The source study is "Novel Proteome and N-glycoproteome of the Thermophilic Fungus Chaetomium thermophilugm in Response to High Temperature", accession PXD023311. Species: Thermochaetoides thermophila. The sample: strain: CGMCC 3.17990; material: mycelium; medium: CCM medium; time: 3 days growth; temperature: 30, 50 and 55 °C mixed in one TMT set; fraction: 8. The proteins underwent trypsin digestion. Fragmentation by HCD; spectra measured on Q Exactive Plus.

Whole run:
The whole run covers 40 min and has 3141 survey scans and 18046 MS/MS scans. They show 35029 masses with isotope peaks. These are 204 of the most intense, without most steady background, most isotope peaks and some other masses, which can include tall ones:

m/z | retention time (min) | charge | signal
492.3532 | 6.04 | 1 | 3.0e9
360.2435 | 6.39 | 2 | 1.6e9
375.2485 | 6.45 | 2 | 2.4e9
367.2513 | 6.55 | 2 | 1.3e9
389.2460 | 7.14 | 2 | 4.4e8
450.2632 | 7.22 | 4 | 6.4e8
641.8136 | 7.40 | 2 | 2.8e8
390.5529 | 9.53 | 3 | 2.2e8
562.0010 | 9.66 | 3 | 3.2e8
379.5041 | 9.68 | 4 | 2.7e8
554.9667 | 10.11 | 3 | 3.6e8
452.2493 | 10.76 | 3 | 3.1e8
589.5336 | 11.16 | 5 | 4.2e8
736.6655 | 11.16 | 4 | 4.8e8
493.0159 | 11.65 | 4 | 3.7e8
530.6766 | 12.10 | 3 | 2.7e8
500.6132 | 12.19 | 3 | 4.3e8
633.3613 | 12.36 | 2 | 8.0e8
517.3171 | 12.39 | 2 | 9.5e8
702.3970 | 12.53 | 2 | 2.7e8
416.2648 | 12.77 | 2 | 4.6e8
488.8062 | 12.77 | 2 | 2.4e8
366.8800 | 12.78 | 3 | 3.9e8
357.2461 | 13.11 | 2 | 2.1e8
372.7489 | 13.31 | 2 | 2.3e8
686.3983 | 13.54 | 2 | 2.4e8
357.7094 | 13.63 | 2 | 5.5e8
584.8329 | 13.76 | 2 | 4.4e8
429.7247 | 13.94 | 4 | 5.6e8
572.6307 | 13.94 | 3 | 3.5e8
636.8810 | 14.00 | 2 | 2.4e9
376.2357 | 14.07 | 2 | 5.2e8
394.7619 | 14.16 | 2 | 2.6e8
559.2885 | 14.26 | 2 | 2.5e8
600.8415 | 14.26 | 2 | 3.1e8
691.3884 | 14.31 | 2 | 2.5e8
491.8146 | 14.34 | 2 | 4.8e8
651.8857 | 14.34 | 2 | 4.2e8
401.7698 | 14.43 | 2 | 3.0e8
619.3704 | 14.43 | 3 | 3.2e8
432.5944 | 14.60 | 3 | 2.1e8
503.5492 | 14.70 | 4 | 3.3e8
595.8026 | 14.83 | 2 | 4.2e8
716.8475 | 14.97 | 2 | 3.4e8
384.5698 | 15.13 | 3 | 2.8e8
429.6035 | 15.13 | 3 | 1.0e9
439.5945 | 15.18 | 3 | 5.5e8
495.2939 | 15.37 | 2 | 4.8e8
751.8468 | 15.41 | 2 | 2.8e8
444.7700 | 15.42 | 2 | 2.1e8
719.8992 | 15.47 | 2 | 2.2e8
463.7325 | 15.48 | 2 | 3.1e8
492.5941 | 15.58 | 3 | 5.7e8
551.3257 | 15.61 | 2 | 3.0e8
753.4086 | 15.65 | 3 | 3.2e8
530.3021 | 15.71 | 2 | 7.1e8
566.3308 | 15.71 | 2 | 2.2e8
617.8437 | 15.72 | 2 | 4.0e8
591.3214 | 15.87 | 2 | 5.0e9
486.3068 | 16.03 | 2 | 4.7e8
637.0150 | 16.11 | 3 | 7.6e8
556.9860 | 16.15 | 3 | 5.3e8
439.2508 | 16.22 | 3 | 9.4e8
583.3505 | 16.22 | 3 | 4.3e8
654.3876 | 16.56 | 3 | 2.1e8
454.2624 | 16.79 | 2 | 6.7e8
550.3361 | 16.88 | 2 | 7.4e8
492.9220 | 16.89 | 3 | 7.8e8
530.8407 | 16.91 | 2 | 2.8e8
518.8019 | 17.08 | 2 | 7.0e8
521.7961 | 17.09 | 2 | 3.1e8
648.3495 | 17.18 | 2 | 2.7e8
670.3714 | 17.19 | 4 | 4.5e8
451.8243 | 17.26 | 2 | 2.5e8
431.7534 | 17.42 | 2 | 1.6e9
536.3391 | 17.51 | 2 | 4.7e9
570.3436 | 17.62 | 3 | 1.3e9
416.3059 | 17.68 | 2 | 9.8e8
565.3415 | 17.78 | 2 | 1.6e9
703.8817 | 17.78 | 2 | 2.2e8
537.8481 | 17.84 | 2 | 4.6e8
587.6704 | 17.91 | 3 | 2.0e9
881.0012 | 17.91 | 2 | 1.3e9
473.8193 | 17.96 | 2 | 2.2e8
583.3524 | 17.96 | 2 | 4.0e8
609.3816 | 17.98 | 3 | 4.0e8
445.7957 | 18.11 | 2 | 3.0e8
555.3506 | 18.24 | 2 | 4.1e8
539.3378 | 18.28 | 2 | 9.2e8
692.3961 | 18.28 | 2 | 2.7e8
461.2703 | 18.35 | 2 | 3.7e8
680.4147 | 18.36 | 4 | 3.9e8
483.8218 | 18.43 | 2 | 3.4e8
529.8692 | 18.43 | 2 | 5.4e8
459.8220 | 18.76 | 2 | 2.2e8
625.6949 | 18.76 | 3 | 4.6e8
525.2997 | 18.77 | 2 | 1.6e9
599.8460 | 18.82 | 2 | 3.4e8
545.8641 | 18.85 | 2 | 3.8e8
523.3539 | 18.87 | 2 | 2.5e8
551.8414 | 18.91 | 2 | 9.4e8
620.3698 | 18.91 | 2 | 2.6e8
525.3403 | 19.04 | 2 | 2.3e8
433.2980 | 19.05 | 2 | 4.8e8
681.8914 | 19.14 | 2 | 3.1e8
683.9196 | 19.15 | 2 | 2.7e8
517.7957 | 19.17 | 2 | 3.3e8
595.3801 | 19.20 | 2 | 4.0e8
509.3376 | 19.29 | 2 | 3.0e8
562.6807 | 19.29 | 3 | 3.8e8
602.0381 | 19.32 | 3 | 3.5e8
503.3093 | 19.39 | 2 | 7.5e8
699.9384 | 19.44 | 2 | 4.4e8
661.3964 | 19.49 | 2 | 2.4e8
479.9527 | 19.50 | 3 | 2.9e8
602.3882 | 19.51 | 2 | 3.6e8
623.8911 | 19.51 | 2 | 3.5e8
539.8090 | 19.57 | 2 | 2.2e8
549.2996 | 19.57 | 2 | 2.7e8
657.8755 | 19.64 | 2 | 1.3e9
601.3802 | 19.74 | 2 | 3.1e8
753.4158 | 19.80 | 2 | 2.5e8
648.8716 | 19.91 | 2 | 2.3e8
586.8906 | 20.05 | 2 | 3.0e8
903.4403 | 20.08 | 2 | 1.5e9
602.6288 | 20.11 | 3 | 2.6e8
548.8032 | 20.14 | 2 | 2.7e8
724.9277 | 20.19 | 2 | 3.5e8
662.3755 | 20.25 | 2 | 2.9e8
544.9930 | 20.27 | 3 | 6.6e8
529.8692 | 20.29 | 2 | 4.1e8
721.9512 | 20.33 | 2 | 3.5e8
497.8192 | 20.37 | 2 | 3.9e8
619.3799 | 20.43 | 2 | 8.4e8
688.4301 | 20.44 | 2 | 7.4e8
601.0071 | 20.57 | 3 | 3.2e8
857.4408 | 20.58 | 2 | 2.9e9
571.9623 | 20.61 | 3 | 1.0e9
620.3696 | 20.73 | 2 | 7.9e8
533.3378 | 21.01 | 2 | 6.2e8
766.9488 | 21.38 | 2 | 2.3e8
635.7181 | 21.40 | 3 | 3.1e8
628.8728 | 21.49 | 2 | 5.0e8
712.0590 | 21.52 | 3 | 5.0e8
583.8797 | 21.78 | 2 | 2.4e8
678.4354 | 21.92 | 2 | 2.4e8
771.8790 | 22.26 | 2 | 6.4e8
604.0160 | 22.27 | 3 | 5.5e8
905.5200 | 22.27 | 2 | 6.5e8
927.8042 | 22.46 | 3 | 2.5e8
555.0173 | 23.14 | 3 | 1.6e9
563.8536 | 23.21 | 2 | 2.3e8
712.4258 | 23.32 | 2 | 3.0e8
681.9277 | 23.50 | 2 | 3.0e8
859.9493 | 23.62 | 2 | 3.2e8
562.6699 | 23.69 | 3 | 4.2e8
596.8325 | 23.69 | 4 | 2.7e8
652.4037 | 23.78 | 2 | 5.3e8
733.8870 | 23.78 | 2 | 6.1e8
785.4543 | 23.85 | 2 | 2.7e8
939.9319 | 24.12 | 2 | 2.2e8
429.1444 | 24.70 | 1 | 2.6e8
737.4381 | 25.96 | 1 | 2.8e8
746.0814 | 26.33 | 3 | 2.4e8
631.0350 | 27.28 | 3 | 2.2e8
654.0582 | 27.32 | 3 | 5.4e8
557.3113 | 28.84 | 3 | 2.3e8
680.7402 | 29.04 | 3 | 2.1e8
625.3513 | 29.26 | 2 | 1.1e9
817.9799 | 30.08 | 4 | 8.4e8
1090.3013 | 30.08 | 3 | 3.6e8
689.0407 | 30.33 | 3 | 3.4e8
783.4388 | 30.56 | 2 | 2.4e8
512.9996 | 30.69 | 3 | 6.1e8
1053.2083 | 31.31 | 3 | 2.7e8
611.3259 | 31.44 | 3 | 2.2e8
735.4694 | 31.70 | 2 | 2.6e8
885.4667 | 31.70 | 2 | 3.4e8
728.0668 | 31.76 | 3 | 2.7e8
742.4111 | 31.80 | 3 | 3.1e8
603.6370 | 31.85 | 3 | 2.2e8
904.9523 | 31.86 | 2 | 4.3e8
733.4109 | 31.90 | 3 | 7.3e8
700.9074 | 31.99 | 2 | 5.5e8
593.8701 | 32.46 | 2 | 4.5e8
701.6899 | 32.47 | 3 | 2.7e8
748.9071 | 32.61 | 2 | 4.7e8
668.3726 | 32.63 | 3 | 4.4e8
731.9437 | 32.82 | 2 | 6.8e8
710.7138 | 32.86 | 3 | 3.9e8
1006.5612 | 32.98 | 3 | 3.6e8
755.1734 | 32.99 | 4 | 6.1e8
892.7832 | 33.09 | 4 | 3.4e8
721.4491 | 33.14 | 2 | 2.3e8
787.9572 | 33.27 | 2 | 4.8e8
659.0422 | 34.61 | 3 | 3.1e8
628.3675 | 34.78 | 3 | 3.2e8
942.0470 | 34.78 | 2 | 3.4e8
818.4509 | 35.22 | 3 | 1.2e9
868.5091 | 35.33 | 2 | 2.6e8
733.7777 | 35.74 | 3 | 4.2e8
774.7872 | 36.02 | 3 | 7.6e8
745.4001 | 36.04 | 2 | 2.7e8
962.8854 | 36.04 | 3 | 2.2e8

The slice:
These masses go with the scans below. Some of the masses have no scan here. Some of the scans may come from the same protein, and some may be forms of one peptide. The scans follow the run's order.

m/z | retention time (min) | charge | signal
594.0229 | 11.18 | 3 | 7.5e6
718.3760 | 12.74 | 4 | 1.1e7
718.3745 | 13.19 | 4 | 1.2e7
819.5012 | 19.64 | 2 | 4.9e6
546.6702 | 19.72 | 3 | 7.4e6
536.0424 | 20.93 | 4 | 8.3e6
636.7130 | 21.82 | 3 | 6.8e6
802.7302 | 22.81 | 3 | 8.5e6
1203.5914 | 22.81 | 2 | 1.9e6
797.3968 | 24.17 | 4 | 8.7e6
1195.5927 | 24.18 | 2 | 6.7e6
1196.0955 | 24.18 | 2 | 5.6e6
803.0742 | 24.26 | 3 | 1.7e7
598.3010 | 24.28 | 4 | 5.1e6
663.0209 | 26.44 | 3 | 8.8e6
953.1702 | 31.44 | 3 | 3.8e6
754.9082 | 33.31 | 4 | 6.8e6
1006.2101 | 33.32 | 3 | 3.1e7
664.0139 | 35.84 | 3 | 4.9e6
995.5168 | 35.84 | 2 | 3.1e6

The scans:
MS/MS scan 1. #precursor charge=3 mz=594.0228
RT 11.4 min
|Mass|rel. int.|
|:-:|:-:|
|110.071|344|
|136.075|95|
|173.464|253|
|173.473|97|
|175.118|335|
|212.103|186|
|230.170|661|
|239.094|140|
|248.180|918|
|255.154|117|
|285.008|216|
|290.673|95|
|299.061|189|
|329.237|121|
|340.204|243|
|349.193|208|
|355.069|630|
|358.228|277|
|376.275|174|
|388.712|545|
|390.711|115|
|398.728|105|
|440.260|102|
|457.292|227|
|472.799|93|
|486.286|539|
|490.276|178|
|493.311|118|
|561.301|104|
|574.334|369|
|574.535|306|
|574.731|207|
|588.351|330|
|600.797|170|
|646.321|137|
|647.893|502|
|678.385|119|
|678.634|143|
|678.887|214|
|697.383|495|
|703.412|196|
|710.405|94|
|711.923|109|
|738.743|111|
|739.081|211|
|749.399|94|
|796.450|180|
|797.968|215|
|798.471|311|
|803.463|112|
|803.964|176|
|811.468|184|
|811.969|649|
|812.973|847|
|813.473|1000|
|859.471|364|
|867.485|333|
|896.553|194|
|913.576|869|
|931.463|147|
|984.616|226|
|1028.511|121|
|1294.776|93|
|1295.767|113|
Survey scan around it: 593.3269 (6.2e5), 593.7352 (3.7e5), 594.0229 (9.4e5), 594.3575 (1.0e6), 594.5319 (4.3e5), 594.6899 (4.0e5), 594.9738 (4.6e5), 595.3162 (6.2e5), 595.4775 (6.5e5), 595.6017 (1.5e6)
Ion assignments: 175.12 = y(1) +R, 913.58 = y(7), 457.29 = y(7)^2+, 984.62 = y(8) +A, 1294.78 = y(11) +PNV, 647.89 = y(11)^2+, 711.92 = y(12)^2+ +Q, 358.23 = b(1) +[+229.1629]-Q, 486.29 = b(2) +Q, 697.38 = b(4) +PN, 796.45 = b(5) +V, 867.49 = b(6) +A, 896.55 = y(7)-NH3, 703.41 = y(12)-NH3^2+, 588.35 = prec-NH3^3+, 212.10 = PGG internal, 230.17 = whole tag
Putative peptide: [+229.1629]-QQPNVAPGGGLK[+229.1629]R
Confidence: high
Other candidates: nothing close
Protein: Chitin synthase (CTHT_0051660, G0SDG1, Chaetomium thermophilum)

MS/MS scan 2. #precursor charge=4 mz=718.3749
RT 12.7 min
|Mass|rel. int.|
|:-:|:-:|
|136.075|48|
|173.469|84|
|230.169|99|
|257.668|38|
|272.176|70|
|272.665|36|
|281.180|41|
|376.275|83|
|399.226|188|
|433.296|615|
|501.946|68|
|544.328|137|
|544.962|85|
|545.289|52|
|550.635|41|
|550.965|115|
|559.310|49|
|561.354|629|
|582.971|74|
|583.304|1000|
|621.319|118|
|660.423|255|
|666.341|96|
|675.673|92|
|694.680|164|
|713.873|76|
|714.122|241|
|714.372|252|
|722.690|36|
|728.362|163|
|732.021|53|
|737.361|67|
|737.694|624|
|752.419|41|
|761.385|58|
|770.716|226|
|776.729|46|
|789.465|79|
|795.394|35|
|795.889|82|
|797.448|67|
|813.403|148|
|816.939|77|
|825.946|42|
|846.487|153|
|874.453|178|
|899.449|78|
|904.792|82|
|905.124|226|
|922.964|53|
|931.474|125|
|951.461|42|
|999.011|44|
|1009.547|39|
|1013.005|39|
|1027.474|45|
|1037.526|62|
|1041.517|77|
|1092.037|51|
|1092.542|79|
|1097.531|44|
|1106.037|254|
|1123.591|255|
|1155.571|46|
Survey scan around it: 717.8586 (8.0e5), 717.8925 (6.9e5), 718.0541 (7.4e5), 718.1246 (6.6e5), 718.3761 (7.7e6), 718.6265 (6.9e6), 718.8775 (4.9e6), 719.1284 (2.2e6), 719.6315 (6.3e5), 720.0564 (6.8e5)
Ion assignments: 376.28 = y(1) +K[+229.1629], 433.30 = y(2) +G, 561.35 = y(3) +Q, 281.18 = y(3)^2+, 660.42 = y(4) +V, 789.47 = y(5) +E, 846.49 = y(6) +G, 1009.55 = y(7) +Y, 1123.59 = y(8) +N, 1037.53 = y(14)^2+, 257.67 = b(3)^2+ +[+229.1629]-AGR, 797.45 = b(6) +PAD, 399.23 = b(6)^2+, 752.42 = b(10)^2+, 501.95 = b(10)^3+, 816.94 = b(11)^2+ +E, 544.96 = b(11)^3+, 874.45 = b(12)^2+ +N[+0.9840], 583.30 = b(12)^3+, 931.47 = b(13)^2+ +N, 621.32 = b(13)^3+, 1013.01 = b(14)^2+ +Y, 675.67 = b(14)^3+, 1041.52 = b(15)^2+ +G, 694.68 = b(15)^3+, 1106.04 = b(16)^2+ +E, 737.69 = b(16)^3+, 1155.57 = b(17)^2+ +V, 770.72 = b(17)^3+, 813.40 = b(18)^3+ +Q, 544.33 = y(3)-NH3, 272.67 = y(3)-NH3^2+, 922.96 = b(13)-NH3^2+, 1097.53 = b(16)-NH3^2+, 713.87 = prec-H2O^4+, 714.12 = prec-NH3^4+, 136.08 = imm(Y), 230.17 = whole tag, 714.37 = prec-NH3^4+ isotope
Putative peptide: [+229.1629]-AGRPADYK[+229.1629]GEEN[+0.9840]NYGEVQGK[+229.1629]
Confidence: fairly high
Other candidates: nothing close
Protein: Uncharacterized protein (CTHT_0007020, G0RYK5, Chaetomium thermophilum)

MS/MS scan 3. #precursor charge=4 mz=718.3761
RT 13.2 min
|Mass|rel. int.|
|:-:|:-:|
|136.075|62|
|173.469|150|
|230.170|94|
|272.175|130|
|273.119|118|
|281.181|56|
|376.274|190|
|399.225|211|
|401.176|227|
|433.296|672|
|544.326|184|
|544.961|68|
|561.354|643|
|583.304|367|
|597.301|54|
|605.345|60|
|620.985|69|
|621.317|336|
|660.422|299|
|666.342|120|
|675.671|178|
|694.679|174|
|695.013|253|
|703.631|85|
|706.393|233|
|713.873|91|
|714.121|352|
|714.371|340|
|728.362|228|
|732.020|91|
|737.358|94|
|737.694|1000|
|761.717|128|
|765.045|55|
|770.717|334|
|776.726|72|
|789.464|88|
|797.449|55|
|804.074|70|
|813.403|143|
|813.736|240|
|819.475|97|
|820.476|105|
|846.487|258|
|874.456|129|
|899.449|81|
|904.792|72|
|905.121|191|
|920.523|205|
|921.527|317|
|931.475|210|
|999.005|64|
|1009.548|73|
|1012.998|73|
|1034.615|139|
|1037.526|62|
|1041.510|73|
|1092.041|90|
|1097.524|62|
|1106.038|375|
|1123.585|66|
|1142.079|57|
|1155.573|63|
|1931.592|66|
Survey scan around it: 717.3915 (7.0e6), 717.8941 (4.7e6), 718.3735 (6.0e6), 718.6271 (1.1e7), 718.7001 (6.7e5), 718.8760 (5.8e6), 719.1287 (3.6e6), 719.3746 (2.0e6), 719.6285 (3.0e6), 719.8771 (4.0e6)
Same precursor as scan 2. Recurring here: scan 2's y(3), y(3)^2+, y(4), y(5), y(6), y(7), y(8) and y(14)^2+.
Ion assignments: 376.27 = y(1) +K[+229.1629], 433.30 = y(2) +G, 561.35 = y(3) +Q, 281.18 = y(3)^2+, 660.42 = y(4) +V, 789.46 = y(5) +E, 846.49 = y(6) +G, 1009.55 = y(7) +Y, 1123.59 = y(8) +N, 1037.53 = y(14)^2+, 797.45 = b(6), 399.23 = b(6)^2+, 544.96 = b(11)^3+, 874.46 = b(12)^2+ +N[+0.9840], 583.30 = b(12)^3+, 931.48 = b(13)^2+ +N, 621.32 = b(13)^3+, 1013.00 = b(14)^2+ +Y, 675.67 = b(14)^3+, 1041.51 = b(15)^2+ +G, 694.68 = b(15)^3+, 1106.04 = b(16)^2+ +E, 737.69 = b(16)^3+, 1155.57 = b(17)^2+ +V, 770.72 = b(17)^3+, 813.40 = b(18)^3+ +Q, 544.33 = y(3)-NH3, 1097.52 = b(16)-NH3^2+, 713.87 = prec-H2O^4+, 714.12 = prec-NH3^4+, 136.08 = imm(Y), 230.17 = whole tag, 695.01 = b(15)^3+ isotope, 714.37 = prec-NH3^4+ isotope, 813.74 = b(18)^3+ isotope
Putative peptide: [+229.1629]-AGRPADYK[+229.1629]GEEN[+0.9840]NYGEVQGK[+229.1629]
Confidence: fairly high
Other candidates: nothing close
Protein: Uncharacterized protein (CTHT_0007020, G0RYK5, Chaetomium thermophilum)

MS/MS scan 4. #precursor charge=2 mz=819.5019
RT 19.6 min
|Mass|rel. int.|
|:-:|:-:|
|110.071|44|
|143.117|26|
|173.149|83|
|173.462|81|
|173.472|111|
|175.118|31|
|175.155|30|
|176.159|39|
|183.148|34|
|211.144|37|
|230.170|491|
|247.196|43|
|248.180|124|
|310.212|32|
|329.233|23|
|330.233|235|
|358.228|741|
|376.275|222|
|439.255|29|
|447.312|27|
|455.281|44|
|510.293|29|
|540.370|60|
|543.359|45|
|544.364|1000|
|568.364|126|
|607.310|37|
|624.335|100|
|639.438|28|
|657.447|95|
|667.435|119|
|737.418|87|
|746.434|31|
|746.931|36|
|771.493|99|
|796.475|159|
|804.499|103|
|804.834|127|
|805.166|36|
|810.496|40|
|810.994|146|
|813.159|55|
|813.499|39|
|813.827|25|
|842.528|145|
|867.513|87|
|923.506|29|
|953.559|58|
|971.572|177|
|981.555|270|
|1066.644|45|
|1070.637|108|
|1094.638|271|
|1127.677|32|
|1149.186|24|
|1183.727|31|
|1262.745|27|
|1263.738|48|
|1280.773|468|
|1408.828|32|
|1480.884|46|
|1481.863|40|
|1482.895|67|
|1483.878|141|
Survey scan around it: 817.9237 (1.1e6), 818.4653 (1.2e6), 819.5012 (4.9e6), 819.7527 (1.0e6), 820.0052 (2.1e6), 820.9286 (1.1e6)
Ion assignments: 376.28 = y(1) +K[+229.1629], 447.31 = y(2) +A, 544.36 = y(3) +P, 657.45 = y(4) +I, 771.49 = y(5) +N, 842.53 = y(6) +A, 971.57 = y(7) +E, 1070.64 = y(8) +V, 1183.73 = y(9) +I, 1280.77 = y(10) +P, 358.23 = b(1) +[+229.1629]-Q, 455.28 = b(2) +P, 568.36 = b(3) +I, 667.44 = b(4) +V, 796.48 = b(5) +E, 867.51 = b(6) +A, 981.56 = b(7) +N, 1094.64 = b(8) +I, 639.44 = y(4)-H2O, 953.56 = y(7)-H2O, 1263.74 = y(10)-NH3, 330.23 = a(1), 540.37 = a(3), 1066.64 = a(8), 810.50 = prec-H2O^2+, 810.99 = prec-NH3^2+, 183.15 = PI-CO internal, 211.14 = PI internal, 310.21 = PIV internal, 439.26 = PIVE internal, 510.29 = PIVEA internal, 624.34 = PIVEAN internal, 230.17 = whole tag
Putative peptide: [+229.1629]-QPIVEANIPAK[+229.1629]
Confidence: high
Other candidates: nothing close
Protein: Putative calcium ion binding protein (CTHT_0001950, G0RZ74, Chaetomium thermophilum)

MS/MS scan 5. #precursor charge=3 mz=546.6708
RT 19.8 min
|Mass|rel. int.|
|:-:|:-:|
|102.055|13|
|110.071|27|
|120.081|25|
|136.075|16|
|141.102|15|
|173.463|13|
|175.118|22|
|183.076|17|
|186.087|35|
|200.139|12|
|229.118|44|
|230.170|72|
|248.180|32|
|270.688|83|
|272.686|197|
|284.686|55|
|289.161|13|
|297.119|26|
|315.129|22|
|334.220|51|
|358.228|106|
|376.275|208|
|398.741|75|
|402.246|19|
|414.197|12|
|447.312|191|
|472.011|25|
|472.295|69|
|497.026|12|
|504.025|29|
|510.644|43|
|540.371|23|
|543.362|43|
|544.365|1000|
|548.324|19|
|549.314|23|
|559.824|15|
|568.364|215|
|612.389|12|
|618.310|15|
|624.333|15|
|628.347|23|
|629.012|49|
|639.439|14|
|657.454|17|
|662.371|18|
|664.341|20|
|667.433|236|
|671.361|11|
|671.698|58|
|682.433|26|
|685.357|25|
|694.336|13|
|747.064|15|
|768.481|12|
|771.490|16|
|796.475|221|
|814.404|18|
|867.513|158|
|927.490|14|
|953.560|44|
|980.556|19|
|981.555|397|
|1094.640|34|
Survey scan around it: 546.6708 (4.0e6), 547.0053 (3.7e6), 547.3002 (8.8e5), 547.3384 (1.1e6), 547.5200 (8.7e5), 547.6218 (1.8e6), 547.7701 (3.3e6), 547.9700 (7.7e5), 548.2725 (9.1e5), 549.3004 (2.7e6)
Same neutral mass as scan 4, in a different charge state and at about the same time. Shared peaks include that scan's b(6), b(7), b(8), y(1), y(2), y(3), y(4) and y(5).
Ion assignments: 376.28 = y(1) +K[+229.1629], 447.31 = y(2) +A, 544.37 = y(3) +P, 272.69 = y(3)^2+, 657.45 = y(4) +I, 771.49 = y(5) +N, 358.23 = b(1) +[+229.1629]-Q, 568.36 = b(3) +PI, 667.43 = b(4) +V, 796.48 = b(5) +E, 867.51 = b(6) +A, 981.56 = b(7) +N, 1094.64 = b(8) +I, 639.44 = y(4)-H2O, 953.56 = y(7)-H2O, 540.37 = a(3), 768.48 = a(5), 186.09 = AN internal, 229.12 = VE internal, 297.12 = EAN-H2O internal, 315.13 = EAN internal, 414.20 = VEAN internal, 624.33 = PIVEAN internal, 102.06 = imm(E), 230.17 = whole tag
Putative peptide: [+229.1629]-QPIVEANIPAK[+229.1629]
Confidence: high
Other candidates: nothing close
Protein: Putative calcium ion binding protein (CTHT_0001950, G0RZ74, Chaetomium thermophilum)
Likely co-fragmented peptide: [+229.1629]-ELPIIGHEHLEGPVEQR, charge 4, m/z 546.30; its peaks: 175.12 = y(1), 472.30 = b(2), 682.43 = b(4), 685.36 = y(6), 814.40 = y(7), 927.49 = y(8)

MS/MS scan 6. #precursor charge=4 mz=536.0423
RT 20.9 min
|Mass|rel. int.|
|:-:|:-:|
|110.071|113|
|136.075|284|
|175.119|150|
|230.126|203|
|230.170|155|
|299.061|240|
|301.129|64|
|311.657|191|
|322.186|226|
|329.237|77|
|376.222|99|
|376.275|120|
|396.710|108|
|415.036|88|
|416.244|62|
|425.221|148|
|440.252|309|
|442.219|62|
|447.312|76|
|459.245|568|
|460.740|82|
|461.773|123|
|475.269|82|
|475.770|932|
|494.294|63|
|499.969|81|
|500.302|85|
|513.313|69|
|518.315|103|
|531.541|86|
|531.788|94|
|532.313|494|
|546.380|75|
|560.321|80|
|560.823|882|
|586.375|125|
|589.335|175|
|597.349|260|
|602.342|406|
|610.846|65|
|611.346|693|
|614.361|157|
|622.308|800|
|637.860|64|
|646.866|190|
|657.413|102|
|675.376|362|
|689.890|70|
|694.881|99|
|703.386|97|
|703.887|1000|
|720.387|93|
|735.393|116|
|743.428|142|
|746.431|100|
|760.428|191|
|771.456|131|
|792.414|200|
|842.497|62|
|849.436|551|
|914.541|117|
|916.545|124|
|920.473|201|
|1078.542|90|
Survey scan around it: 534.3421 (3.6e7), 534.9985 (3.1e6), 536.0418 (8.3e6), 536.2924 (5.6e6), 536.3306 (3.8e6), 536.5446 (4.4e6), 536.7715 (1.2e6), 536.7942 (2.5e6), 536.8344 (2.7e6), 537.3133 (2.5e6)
Ion assignments: no assignments
Putative peptide: no confident match

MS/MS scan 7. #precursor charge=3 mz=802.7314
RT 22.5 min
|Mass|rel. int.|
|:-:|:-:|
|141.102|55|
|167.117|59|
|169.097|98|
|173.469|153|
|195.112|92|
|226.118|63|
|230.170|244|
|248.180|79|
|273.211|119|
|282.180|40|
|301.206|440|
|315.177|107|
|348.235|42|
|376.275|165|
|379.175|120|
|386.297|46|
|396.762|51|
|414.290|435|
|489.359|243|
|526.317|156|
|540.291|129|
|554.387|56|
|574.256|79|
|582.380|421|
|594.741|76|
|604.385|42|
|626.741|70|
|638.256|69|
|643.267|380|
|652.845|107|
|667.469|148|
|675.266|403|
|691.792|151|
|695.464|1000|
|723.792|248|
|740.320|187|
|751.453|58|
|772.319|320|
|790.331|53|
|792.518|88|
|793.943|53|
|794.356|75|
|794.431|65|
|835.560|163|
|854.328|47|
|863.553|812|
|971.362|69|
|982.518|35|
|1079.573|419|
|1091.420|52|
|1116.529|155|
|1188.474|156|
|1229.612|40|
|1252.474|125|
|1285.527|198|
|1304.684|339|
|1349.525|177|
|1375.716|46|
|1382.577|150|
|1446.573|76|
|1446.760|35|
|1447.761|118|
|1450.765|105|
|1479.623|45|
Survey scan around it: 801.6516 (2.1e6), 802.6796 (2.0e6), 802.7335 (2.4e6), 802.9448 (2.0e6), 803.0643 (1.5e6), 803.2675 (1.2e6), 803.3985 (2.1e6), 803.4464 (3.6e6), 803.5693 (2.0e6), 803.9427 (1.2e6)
Ion assignments: 379.18 = y(3) +GM[+15.9949]R, 638.26 = y(6) +SGN[+0.9840], 854.33 = y(8) +TD, 1252.47 = y(12), 626.74 = y(12)^2+, 1349.53 = y(13) +P, 675.27 = y(13)^2+, 1446.57 = y(14) +P, 723.79 = y(14)^2+, 772.32 = y(15)^2+ +P, 301.21 = b(1) +[+229.1629]-A, 414.29 = b(2) +L, 582.38 = b(4) +PA, 695.46 = b(5) +L, 792.52 = b(6) +P, 863.55 = b(7) +A, 315.18 = y(3)-CH4SO, 574.26 = y(6)-CH4SO, 790.33 = y(8)-CH4SO, 1091.42 = y(11)-CH4SO, 1188.47 = y(12)-CH4SO, 594.74 = y(12)-CH4SO^2+, 1285.53 = y(13)-CH4SO, 643.27 = y(13)-CH4SO^2+, 1382.58 = y(14)-CH4SO, 691.79 = y(14)-CH4SO^2+, 1479.62 = y(15)-CH4SO, 740.32 = y(15)-CH4SO^2+, 273.21 = a(1), 386.30 = a(2), 554.39 = a(4), 667.47 = a(5), 835.56 = a(7), 141.10 = PA-CO internal, 167.12 = PP-CO internal, 169.10 = PA internal, 195.11 = PP internal, 282.18 = LPA internal, 230.17 = whole tag
Putative peptide: [+229.1629]-ALPALPAPPPPGEDTDSGN[+0.9840]GM[+15.9949]R
Confidence: high
Other candidates: nothing close
Protein: Uncharacterized protein (CTHT_0007020, G0RYK5, Chaetomium thermophilum)

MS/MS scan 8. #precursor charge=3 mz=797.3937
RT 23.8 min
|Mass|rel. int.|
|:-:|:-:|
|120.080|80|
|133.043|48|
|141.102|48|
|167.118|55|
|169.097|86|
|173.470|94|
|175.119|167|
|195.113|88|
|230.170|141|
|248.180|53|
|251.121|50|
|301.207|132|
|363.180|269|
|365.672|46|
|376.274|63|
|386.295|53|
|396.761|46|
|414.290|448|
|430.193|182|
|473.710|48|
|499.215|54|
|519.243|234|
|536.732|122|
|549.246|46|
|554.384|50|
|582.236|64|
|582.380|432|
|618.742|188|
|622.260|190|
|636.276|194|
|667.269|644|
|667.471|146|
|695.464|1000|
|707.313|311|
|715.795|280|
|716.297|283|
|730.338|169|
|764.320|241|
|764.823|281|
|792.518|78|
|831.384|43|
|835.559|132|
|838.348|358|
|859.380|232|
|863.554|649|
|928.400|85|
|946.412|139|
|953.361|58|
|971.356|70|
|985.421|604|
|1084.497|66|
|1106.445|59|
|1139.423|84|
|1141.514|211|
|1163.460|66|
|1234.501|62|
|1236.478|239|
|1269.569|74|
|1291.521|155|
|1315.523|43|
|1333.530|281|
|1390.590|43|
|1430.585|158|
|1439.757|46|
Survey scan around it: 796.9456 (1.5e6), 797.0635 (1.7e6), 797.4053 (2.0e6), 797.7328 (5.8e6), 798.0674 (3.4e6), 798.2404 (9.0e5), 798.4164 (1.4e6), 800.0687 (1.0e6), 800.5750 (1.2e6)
Compared with scan 7, this peptide measures about 16.01 Da lighter. Recurring here: that scan's b(1), b(2), b(4), b(5), b(6) and b(7). Shifted by that mass, divided by the ion's charge: that scan's y(12) to 1236.48, y(12)^2+ to 618.74, y(13) to 1333.53, y(13)^2+ to 667.27, y(14) to 1430.59.
Ion assignments: 175.12 = y(1) +R, 363.18 = y(3) +GM, 622.26 = y(6) +SGN[+0.9840], 953.36 = y(9) +DTD, 1139.42 = y(11) +GE, 1236.48 = y(12) +P, 618.74 = y(12)^2+, 1333.53 = y(13) +P, 667.27 = y(13)^2+, 1430.59 = y(14) +P, 715.80 = y(14)^2+, 764.32 = y(15)^2+ +P, 301.21 = b(1) +[+229.1629]-A, 414.29 = b(2) +L, 582.38 = b(4) +PA, 695.46 = b(5) +L, 792.52 = b(6) +P, 863.55 = b(7) +A, 1315.52 = y(13)-H2O, 386.30 = a(2), 554.38 = a(4), 667.47 = a(5), 835.56 = a(7), 141.10 = PA-CO internal, 167.12 = PP-CO internal, 169.10 = PA internal, 195.11 = PP internal, 230.17 = whole tag, 716.30 = y(14)^2+ isotope, 764.82 = y(15)^2+ isotope
Putative peptide: [+229.1629]-ALPALPAPPPPGEDTDSGN[+0.9840]GMR
Confidence: fairly high
Other candidates: nothing close
Protein: Uncharacterized protein (CTHT_0007020, G0RYK5, Chaetomium thermophilum)

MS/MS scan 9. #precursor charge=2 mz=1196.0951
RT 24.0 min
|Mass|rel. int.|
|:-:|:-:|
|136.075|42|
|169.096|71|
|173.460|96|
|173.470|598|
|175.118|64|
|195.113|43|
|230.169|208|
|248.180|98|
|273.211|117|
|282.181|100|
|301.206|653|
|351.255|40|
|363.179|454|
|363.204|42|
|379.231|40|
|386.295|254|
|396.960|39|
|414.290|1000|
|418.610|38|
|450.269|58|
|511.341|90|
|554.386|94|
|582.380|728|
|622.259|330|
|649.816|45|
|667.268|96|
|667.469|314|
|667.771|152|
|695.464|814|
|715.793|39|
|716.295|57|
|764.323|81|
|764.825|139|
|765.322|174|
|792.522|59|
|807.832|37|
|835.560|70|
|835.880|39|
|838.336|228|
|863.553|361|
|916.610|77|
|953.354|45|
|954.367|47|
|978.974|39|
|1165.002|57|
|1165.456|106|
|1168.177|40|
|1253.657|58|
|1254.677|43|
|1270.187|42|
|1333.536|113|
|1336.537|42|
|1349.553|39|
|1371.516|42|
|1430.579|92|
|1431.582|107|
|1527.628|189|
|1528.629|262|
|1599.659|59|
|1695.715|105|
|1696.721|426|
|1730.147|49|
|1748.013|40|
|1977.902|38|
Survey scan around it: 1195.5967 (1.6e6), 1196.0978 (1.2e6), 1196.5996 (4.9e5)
Ion assignments: 175.12 = y(1) +R, 363.18 = y(3) +GM, 622.26 = y(6) +SGN[+0.9840], 838.34 = y(8) +TD, 953.35 = y(9) +D, 1333.54 = y(13), 667.27 = y(13)^2+, 1430.58 = y(14) +P, 715.79 = y(14)^2+, 1527.63 = y(15) +P, 764.32 = y(15)^2+, 1695.72 = y(17) +PA, 301.21 = b(1) +[+229.1629]-A, 414.29 = b(2) +L, 511.34 = b(3) +P, 582.38 = b(4) +A, 695.46 = b(5) +L, 792.52 = b(6) +P, 863.55 = b(7) +A, 273.21 = a(1), 386.30 = a(2), 554.39 = a(4), 667.47 = a(5), 835.56 = a(7), 169.10 = PA internal, 195.11 = PP internal, 282.18 = LPA internal, 363.20 = PAPP internal, 379.23 = PALP internal, 450.27 = PALPA internal, 230.17 = whole tag, 667.77 = y(13)^2+ isotope, 716.30 = y(14)^2+ isotope, 764.83 = y(15)^2+ isotope, 765.32 = y(15)^2+ 2nd isotope, 1431.58 = y(14) isotope, 1528.63 = y(15) isotope, 1696.72 = y(17) isotope
Putative peptide: [+229.1629]-ALPALPAPPPPGEDTDSGN[+0.9840]GMR isolated at M+1
Confidence: medium
Other candidates: nothing close
Protein: Uncharacterized protein (CTHT_0007020, G0RYK5, Chaetomium thermophilum), if the peptide is right

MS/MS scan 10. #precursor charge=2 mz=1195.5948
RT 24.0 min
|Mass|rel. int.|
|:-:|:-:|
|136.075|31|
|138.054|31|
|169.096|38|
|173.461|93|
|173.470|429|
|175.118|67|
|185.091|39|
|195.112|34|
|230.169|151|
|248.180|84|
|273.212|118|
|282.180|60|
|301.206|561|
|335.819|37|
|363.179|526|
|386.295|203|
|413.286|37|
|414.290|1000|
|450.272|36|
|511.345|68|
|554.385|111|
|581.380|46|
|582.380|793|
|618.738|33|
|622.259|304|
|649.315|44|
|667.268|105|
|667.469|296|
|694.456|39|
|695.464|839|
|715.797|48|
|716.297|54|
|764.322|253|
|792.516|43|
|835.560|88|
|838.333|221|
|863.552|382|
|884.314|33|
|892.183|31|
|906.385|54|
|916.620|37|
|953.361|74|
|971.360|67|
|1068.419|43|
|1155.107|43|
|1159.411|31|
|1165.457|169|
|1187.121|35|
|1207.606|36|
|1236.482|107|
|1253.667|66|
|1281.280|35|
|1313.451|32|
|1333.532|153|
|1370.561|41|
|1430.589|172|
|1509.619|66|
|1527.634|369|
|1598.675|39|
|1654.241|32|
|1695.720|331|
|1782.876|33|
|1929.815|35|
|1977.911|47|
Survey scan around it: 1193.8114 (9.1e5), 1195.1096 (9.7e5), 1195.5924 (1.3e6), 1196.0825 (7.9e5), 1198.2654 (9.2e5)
Same neutral mass as scan 8, in a different charge state and at about the same time. Recurring here: scan 8's y(9), y(12), y(12)^2+, y(13), y(13)^2+, y(14), y(14)^2+ and y(15)^2+.
Ion assignments: 175.12 = y(1) +R, 363.18 = y(3) +GM, 622.26 = y(6) +SGN[+0.9840], 838.33 = y(8) +TD, 953.36 = y(9) +D, 1236.48 = y(12) +PGE, 618.74 = y(12)^2+, 1333.53 = y(13) +P, 667.27 = y(13)^2+, 1430.59 = y(14) +P, 715.80 = y(14)^2+, 1527.63 = y(15) +P, 764.32 = y(15)^2+, 1598.68 = y(16) +A, 1695.72 = y(17) +P, 301.21 = b(1) +[+229.1629]-A, 414.29 = b(2) +L, 511.35 = b(3) +P, 582.38 = b(4) +A, 695.46 = b(5) +L, 792.52 = b(6) +P, 863.55 = b(7) +A, 1509.62 = y(15)-H2O, 273.21 = a(1), 386.30 = a(2), 554.39 = a(4), 667.47 = a(5), 835.56 = a(7), 169.10 = PA internal, 195.11 = PP internal, 282.18 = LPA internal, 450.27 = PALPA internal, 230.17 = whole tag, 716.30 = y(14)^2+ isotope
Putative peptide: [+229.1629]-ALPALPAPPPPGEDTDSGN[+0.9840]GMR
Confidence: high
Other candidates: nothing close
Protein: Uncharacterized protein (CTHT_0007020, G0RYK5, Chaetomium thermophilum)

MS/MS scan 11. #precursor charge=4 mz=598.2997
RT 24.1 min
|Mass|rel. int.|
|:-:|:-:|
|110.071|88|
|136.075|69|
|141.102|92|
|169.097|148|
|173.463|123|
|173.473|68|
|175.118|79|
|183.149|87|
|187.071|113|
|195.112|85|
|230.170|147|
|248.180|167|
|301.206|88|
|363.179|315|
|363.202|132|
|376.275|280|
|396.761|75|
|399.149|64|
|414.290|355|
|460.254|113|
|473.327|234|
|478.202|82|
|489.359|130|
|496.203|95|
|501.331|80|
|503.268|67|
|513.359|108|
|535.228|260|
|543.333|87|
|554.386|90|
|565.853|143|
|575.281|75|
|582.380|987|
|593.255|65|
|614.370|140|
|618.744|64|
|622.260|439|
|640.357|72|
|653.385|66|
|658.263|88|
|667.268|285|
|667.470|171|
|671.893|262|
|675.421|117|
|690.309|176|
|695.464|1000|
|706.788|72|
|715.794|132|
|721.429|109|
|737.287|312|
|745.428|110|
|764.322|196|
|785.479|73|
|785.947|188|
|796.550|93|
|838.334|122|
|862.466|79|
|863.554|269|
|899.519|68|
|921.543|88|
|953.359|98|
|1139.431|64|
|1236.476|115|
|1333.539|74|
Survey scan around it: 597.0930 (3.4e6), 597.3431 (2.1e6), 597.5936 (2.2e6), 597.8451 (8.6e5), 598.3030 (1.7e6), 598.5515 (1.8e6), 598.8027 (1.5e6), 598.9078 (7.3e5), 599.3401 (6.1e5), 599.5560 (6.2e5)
The same neutral mass as scan 10, at another charge and at about the same time. Recurring here: scan 10's y(8), y(9), y(12), y(12)^2+, y(13), y(13)^2+, y(14)^2+ and y(15)^2+.
Ion assignments: 175.12 = y(1) +R, 363.18 = y(3) +GM, 478.20 = y(4) +N[+0.9840], 535.23 = y(5) +G, 622.26 = y(6) +S, 737.29 = y(7) +D, 838.33 = y(8) +T, 953.36 = y(9) +D, 1139.43 = y(11) +GE, 1236.48 = y(12) +P, 618.74 = y(12)^2+, 1333.54 = y(13) +P, 667.27 = y(13)^2+, 715.79 = y(14)^2+ +P, 764.32 = y(15)^2+ +P, 301.21 = b(1) +[+229.1629]-A, 414.29 = b(2) +L, 582.38 = b(4) +PA, 695.46 = b(5) +L, 863.55 = b(7) +PA, 658.26 = y(13)-H2O^2+, 706.79 = y(14)-H2O^2+, 554.39 = a(4), 667.47 = a(5), 141.10 = PA-CO internal, 169.10 = PA internal, 187.07 = GE internal, 195.11 = PP internal, 363.20 = PAPP internal, 399.15 = PGED internal, 460.25 = PAPPP internal, 496.20 = PPGED internal, 575.28 = PPPPGE internal, 593.26 = PPPGED internal, 230.17 = whole tag
Putative peptide: [+229.1629]-ALPALPAPPPPGEDTDSGN[+0.9840]GMR
Confidence: high
Other candidates: nothing close
Protein: Uncharacterized protein (CTHT_0007020, G0RYK5, Chaetomium thermophilum)

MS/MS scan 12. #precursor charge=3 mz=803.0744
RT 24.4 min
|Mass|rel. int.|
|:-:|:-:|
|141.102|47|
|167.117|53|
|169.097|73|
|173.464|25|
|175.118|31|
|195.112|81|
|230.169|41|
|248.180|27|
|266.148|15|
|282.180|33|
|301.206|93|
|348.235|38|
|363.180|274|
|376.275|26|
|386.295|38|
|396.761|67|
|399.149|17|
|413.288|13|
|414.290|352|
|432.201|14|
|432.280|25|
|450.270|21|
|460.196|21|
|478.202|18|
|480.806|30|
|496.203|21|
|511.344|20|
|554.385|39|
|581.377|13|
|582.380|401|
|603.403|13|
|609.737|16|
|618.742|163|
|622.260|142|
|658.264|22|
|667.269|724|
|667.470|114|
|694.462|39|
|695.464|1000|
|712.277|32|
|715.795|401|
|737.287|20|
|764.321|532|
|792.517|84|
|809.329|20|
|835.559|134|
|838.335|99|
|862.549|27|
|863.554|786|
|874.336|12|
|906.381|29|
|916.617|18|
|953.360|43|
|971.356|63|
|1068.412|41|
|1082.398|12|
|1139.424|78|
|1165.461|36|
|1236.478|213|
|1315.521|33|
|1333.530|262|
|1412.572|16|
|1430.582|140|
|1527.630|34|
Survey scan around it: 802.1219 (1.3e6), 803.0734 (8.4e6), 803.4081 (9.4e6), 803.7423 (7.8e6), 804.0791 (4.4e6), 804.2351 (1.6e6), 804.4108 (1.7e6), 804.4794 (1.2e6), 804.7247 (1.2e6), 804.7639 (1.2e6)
Ion assignments: 175.12 = y(1) +R, 363.18 = y(3) +GM, 301.21 = b(1) +[+229.1629]-A, 414.29 = b(2) +L, 511.34 = b(3) +P, 582.38 = b(4) +A, 695.46 = b(5) +L, 792.52 = b(6) +P, 863.55 = b(7) +A, 460.20 = y(4)-NH3, 386.30 = a(2), 554.39 = a(4), 667.47 = a(5), 835.56 = a(7), 141.10 = PA-CO internal, 167.12 = PP-CO internal, 169.10 = PA internal, 195.11 = PP internal, 266.15 = PAP internal, 282.18 = LPA internal, 450.27 = PALPA internal, 230.17 = whole tag
Putative peptide: [+229.1629]-ALPALPAPPPP[+15.9949]GEDTDSGNGMR isolated at M+2
Confidence: low
Other candidates: [+229.1629]-ALPALPAPP[+15.9949]PPGEDTDSGNGMR isolated at M+2, very low; [+229.1629]-ALPALPAP[+15.9949]PPPGEDTDSGNGMR isolated at M+2, very low; [+229.1629]-ALPALPAPPPPGEDTDSGNGM[+15.9949]R isolated at M+2, very low
Localization is not certain.
Protein: Uncharacterized protein (CTHT_0007020, G0RYK5, Chaetomium thermophilum)

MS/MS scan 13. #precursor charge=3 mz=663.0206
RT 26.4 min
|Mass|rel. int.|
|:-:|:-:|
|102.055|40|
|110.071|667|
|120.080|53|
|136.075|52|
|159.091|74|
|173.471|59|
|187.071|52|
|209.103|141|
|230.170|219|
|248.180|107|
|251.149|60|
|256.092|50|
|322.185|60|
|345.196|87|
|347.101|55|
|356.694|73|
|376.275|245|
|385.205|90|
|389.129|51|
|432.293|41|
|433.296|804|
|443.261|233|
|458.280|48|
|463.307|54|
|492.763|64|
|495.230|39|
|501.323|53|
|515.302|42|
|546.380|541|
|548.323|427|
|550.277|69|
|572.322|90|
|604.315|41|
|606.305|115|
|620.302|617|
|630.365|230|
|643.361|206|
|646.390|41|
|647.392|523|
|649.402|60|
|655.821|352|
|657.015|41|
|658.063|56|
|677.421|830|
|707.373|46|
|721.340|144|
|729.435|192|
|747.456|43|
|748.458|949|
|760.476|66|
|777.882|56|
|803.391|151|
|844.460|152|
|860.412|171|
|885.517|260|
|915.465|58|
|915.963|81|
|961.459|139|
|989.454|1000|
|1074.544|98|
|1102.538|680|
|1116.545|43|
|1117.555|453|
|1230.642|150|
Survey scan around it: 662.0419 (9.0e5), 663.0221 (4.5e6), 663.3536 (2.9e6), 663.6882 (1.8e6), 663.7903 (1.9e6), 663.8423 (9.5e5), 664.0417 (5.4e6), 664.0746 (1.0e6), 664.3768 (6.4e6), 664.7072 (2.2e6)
Ion assignments: 376.28 = y(1) +K[+229.1629], 433.30 = y(2) +G, 546.38 = y(3) +L, 677.42 = y(4) +M, 748.46 = y(5) +A, 885.52 = y(6) +H, 443.26 = y(6)^2+, 345.20 = b(1) +[+229.1629]-D, 458.28 = b(2) +L, 515.30 = b(3) +G, 572.32 = b(4) +G, 643.36 = b(5) +A, 803.39 = b(6) +C[+57.0215], 860.41 = b(7) +G, 989.45 = b(8) +E, 1102.54 = b(9) +I, 620.30 = b(10)^2+ +H, 655.82 = b(11)^2+ +A, 721.34 = b(12)^2+ +M, 777.88 = b(13)^2+ +L, 961.46 = a(8), 1074.54 = a(9), 657.02 = prec-H2O^3+, 187.07 = GE internal, 209.10 = HA internal, 251.15 = IH internal, 322.19 = IHA internal, 347.10 = C[+57.0215]GE internal, 102.06 = imm(E), 110.07 = imm(H), 230.17 = whole tag
Putative peptide: [+229.1629]-DLGGAC[+57.0215]GEIHAMLGK[+229.1629]
Confidence: high
Other candidates: nothing close
Protein: Chitin synthase (CTHT_0051660, G0SDG1, Chaetomium thermophilum)

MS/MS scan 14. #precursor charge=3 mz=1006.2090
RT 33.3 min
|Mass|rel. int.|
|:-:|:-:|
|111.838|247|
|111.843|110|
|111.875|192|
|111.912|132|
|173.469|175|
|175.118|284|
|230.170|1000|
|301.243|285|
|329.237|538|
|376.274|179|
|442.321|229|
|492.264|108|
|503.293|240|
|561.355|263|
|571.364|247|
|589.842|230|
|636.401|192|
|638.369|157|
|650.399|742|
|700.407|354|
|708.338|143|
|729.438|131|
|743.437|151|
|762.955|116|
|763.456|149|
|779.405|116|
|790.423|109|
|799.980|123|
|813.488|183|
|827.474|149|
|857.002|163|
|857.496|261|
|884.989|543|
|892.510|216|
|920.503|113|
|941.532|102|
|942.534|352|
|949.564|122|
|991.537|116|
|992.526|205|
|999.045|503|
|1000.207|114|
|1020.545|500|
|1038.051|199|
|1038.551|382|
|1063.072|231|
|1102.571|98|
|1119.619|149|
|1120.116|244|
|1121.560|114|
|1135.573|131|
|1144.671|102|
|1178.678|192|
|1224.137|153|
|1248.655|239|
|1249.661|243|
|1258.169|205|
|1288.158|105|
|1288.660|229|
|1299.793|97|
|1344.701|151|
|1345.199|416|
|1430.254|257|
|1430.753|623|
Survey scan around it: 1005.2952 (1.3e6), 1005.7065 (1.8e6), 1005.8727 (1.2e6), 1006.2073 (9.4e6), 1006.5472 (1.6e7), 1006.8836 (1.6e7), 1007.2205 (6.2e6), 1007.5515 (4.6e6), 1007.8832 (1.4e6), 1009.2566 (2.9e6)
Ion assignments: 175.12 = y(1) +R, 503.29 = y(4) +QTV, 779.41 = y(6) +FE, 1020.55 = y(8) +QL, 1135.57 = y(9) +D, 1248.66 = y(10) +I, 1038.05 = y(15)^2+, 1102.57 = y(16)^2+ +E, 1288.16 = y(19)^2+ +EEI, 1344.70 = y(20)^2+ +I, 329.24 = b(1) +[+229.1629]-V, 442.32 = b(2) +I, 571.36 = b(3) +E, 700.41 = b(4) +E, 813.49 = b(5) +I, 942.53 = b(6) +E, 1299.79 = b(7) +K[+229.1629], 650.40 = b(7)^2+, 762.96 = b(9)^2+ +PQ, 827.47 = b(10)^2+ +E, 884.99 = b(11)^2+ +D, 941.53 = b(12)^2+ +I, 999.05 = b(13)^2+ +D, 1063.07 = b(14)^2+ +Q, 1119.62 = b(15)^2+ +L, 301.24 = a(1), 1000.21 = prec-H2O^3+, 729.44 = EIEK[+229.1629] internal, 230.17 = whole tag, 763.46 = b(9)^2+ isotope, 1038.55 = y(15)^2+ isotope, 1120.12 = b(15)^2+ isotope, 1249.66 = y(10) isotope, 1288.66 = y(19)^2+ isotope, 1345.20 = y(20)^2+ isotope
Putative peptide: [+229.1629]-VIEEIEK[+229.1629]PQEDIDQLFEQTVR
Confidence: high
Other candidates: nothing close
Protein: Chitin synthase (CTHT_0051660, G0SDG1, Chaetomium thermophilum)

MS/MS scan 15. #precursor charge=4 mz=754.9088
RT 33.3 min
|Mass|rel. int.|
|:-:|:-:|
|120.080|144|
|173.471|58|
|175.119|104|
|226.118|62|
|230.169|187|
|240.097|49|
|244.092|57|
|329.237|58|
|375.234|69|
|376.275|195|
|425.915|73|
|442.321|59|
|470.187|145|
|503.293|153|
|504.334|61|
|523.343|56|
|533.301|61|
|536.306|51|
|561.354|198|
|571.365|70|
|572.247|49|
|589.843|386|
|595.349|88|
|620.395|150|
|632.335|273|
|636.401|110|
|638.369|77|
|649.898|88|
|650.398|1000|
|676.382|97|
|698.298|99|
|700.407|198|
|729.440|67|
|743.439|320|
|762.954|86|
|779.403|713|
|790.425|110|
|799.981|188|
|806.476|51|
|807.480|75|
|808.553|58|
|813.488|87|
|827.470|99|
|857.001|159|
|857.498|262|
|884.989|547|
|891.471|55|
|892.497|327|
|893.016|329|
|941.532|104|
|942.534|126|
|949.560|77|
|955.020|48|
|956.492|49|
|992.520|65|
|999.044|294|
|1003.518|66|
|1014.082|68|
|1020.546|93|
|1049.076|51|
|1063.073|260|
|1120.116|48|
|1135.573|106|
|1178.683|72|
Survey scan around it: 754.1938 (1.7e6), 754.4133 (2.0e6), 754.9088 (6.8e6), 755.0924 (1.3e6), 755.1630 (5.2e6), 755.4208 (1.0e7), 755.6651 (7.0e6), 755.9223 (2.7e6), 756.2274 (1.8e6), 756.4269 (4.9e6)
The same neutral mass as scan 14, at another charge and at about the same time. The peaks in common include that scan's b(12)^2+, b(13)^2+, b(14)^2+, y(1), y(4), y(6), y(8) and y(9).
Ion assignments: 175.12 = y(1) +R, 375.23 = y(3) +TV, 503.29 = y(4) +Q, 632.34 = y(5) +E, 779.40 = y(6) +F, 1020.55 = y(8) +QL, 1135.57 = y(9) +D, 329.24 = b(1) +[+229.1629]-V, 442.32 = b(2) +I, 571.37 = b(3) +E, 700.41 = b(4) +E, 813.49 = b(5) +I, 942.53 = b(6) +E, 650.40 = b(7)^2+ +K[+229.1629], 762.95 = b(9)^2+ +PQ, 827.47 = b(10)^2+ +E, 884.99 = b(11)^2+ +D, 941.53 = b(12)^2+ +I, 999.04 = b(13)^2+ +D, 1063.07 = b(14)^2+ +Q, 1003.52 = y(8)-NH3, 226.12 = PQ internal, 244.09 = DQ internal, 470.19 = PQED internal, 698.30 = PQEDID internal, 120.08 = imm(F), 230.17 = whole tag
Putative peptide: [+229.1629]-VIEEIEK[+229.1629]PQEDIDQLFEQTVR
Confidence: high
Other candidates: nothing close
Protein: Chitin synthase (CTHT_0051660, G0SDG1, Chaetomium thermophilum)

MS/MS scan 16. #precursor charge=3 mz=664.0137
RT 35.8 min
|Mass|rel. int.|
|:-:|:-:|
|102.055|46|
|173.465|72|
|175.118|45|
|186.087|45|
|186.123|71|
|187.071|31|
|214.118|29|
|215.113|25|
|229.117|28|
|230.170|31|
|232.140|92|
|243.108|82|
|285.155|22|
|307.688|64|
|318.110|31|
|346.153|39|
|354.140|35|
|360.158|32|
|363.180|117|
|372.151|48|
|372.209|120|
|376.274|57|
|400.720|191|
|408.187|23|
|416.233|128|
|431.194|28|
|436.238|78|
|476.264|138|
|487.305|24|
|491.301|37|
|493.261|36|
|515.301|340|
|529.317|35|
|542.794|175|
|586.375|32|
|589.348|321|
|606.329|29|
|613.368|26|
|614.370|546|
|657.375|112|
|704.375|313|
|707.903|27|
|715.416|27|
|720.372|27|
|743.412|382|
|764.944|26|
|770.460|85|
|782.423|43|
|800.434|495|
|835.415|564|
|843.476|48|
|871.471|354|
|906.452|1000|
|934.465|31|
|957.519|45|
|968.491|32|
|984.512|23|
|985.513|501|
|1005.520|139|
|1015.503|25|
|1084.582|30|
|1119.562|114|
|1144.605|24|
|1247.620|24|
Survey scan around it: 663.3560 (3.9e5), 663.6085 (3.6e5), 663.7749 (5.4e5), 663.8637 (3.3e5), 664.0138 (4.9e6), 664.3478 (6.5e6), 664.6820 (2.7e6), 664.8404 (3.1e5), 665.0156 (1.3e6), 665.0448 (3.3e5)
Ion assignments: 175.12 = y(1) +R, 232.14 = y(2) +G, 363.18 = y(3) +M, 476.26 = y(4) +L, 589.35 = y(5) +L, 704.38 = y(6) +D, 835.42 = y(7) +M, 906.45 = y(8) +A, 1005.52 = y(9) +V, 1119.56 = y(10) +N, 1247.62 = y(12) +GA, 416.23 = b(2) +[+229.1629]-AD, 515.30 = b(3) +V, 614.37 = b(4) +V, 743.41 = b(5) +E, 800.43 = b(6) +G, 871.47 = b(7) +A, 985.51 = b(8) +N, 1084.58 = b(9) +V, 215.11 = y(2)-NH3, 346.15 = y(3)-NH3, 782.42 = b(6)-H2O, 968.49 = b(8)-NH3, 487.31 = a(3), 586.38 = a(4), 715.42 = a(5), 843.48 = a(7), 957.52 = a(8), 186.09 = AN internal, 186.12 = NV-CO internal, 187.07 = EG internal, 214.12 = NV internal, 229.12 = VE internal, 243.11 = GAN internal, 285.16 = ANV internal, 318.11 = AMD internal, 360.16 = MDL internal, 372.15 = EGAN internal, 431.19 = AMDL internal, 102.06 = imm(E), 230.17 = whole tag
Putative peptide: [+229.1629]-ADVVEGANVAMDLLMGR
Confidence: high
Other candidates: nothing close
Protein: von willebrand factor (VWF) type A domain-containing protein (CTHT_0026150, G0S6B4, Chaetomium thermophilum)

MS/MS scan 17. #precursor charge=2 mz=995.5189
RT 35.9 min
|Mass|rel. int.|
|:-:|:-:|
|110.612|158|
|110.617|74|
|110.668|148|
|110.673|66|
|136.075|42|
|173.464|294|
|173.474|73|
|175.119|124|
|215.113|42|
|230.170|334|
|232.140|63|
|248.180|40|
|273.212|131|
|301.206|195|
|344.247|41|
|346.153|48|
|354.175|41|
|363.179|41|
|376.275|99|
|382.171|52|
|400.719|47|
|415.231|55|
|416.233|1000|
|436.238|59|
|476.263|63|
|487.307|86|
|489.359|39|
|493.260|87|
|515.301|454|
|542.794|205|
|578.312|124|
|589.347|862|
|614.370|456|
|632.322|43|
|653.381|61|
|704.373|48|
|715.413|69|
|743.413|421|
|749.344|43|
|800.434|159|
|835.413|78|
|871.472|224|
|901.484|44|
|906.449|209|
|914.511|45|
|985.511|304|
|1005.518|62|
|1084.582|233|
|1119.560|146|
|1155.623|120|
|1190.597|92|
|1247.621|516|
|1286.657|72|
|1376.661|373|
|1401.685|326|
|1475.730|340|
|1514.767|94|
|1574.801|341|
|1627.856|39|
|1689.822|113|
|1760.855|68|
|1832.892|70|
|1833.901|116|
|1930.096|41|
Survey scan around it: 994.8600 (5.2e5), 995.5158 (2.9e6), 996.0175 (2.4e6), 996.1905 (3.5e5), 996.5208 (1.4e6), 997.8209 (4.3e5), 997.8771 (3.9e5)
Same neutral mass as scan 16, in a different charge state and at about the same time. Recurring here: that scan's y(4), y(5), y(6), y(7), y(8), y(9), y(10) and y(12).
Ion assignments: 175.12 = y(1) +R, 232.14 = y(2) +G, 363.18 = y(3) +M, 476.26 = y(4) +L, 589.35 = y(5) +L, 704.37 = y(6) +D, 835.41 = y(7) +M, 906.45 = y(8) +A, 1005.52 = y(9) +V, 1119.56 = y(10) +N, 1190.60 = y(11) +A, 1247.62 = y(12) +G, 1376.66 = y(13) +E, 1475.73 = y(14) +V, 1574.80 = y(15) +V, 1689.82 = y(16) +D, 301.21 = b(1) +[+229.1629]-A, 416.23 = b(2) +D, 515.30 = b(3) +V, 614.37 = b(4) +V, 743.41 = b(5) +E, 800.43 = b(6) +G, 871.47 = b(7) +A, 985.51 = b(8) +N, 1084.58 = b(9) +V, 1155.62 = b(10) +A, 1286.66 = b(11) +M, 1401.69 = b(12) +D, 1514.77 = b(13) +L, 1627.86 = b(14) +L, 215.11 = y(2)-NH3, 346.15 = y(3)-NH3, 273.21 = a(1), 487.31 = a(3), 715.41 = a(5), 230.17 = whole tag
Putative peptide: [+229.1629]-ADVVEGANVAMDLLMGR
Confidence: high
Other candidates: nothing close
Protein: von willebrand factor (VWF) type A domain-containing protein (CTHT_0026150, G0S6B4, Chaetomium thermophilum)

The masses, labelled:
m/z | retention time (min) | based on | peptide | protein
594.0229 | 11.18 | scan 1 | [+229.1629]-QQPNVAPGGGLK[+229.1629]R | Chitin synthase (G0SDG1)
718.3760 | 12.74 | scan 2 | [+229.1629]-AGRPADYK[+229.1629]GEEN[+0.9840]NYGEVQGK[+229.1629] | Uncharacterized protein (G0RYK5)
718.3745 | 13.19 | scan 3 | [+229.1629]-AGRPADYK[+229.1629]GEEN[+0.9840]NYGEVQGK[+229.1629] | Uncharacterized protein (G0RYK5)
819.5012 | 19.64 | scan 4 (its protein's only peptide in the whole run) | [+229.1629]-QPIVEANIPAK[+229.1629] | Putative calcium ion binding protein (G0RZ74) (rests on one peptide)
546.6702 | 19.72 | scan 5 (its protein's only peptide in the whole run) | [+229.1629]-QPIVEANIPAK[+229.1629] | Putative calcium ion binding protein (G0RZ74) (rests on one peptide)
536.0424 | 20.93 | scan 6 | unknown | -
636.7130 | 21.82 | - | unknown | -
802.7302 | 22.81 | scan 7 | [+229.1629]-ALPALPAPPPPGEDTDSGN[+0.9840]GM[+15.9949]R | Uncharacterized protein (G0RYK5)
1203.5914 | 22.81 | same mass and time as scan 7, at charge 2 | [+229.1629]-ALPALPAPPPPGEDTDSGN[+0.9840]GM[+15.9949]R | Uncharacterized protein (G0RYK5)
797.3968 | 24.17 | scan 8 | [+229.1629]-ALPALPAPPPPGEDTDSGN[+0.9840]GMR | Uncharacterized protein (G0RYK5)
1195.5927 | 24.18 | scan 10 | [+229.1629]-ALPALPAPPPPGEDTDSGN[+0.9840]GMR | Uncharacterized protein (G0RYK5)
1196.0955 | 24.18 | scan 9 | [+229.1629]-ALPALPAPPPPGEDTDSGN[+0.9840]GMR isolated at M+1 (uncertain) | Uncharacterized protein (G0RYK5), if the peptide is right
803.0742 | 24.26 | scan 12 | [+229.1629]-ALPALPAPPPP[+15.9949]GEDTDSGNGMR isolated at M+2 (site uncertain) | Uncharacterized protein (G0RYK5)
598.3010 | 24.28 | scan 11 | [+229.1629]-ALPALPAPPPPGEDTDSGN[+0.9840]GMR | Uncharacterized protein (G0RYK5)
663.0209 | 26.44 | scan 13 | [+229.1629]-DLGGAC[+57.0215]GEIHAMLGK[+229.1629] | Chitin synthase (G0SDG1)
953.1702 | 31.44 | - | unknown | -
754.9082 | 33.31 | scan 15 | [+229.1629]-VIEEIEK[+229.1629]PQEDIDQLFEQTVR | Chitin synthase (G0SDG1)
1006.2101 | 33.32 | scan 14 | [+229.1629]-VIEEIEK[+229.1629]PQEDIDQLFEQTVR | Chitin synthase (G0SDG1)
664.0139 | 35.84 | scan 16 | [+229.1629]-ADVVEGANVAMDLLMGR | von willebrand factor (VWF) type A domain-containing protein (G0S6B4)
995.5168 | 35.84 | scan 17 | [+229.1629]-ADVVEGANVAMDLLMGR | von willebrand factor (VWF) type A domain-containing protein (G0S6B4)

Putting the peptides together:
- Scans 1, 13, 14 and 15: 3 peptides of Chitin synthase (CTHT_0051660, G0SDG1, Chaetomium thermophilum). These scans cover residues 116-128, 383-397 and 785-805 of its 904 residues.
- Scans 2, 3, 7, 8, 10, 11 and 12: 2 peptides of Uncharacterized protein (CTHT_0007020, G0RYK5, Chaetomium thermophilum). These scans cover residues 128-149 and 208-227 of its 234 residues. Scan 9 may belong here too.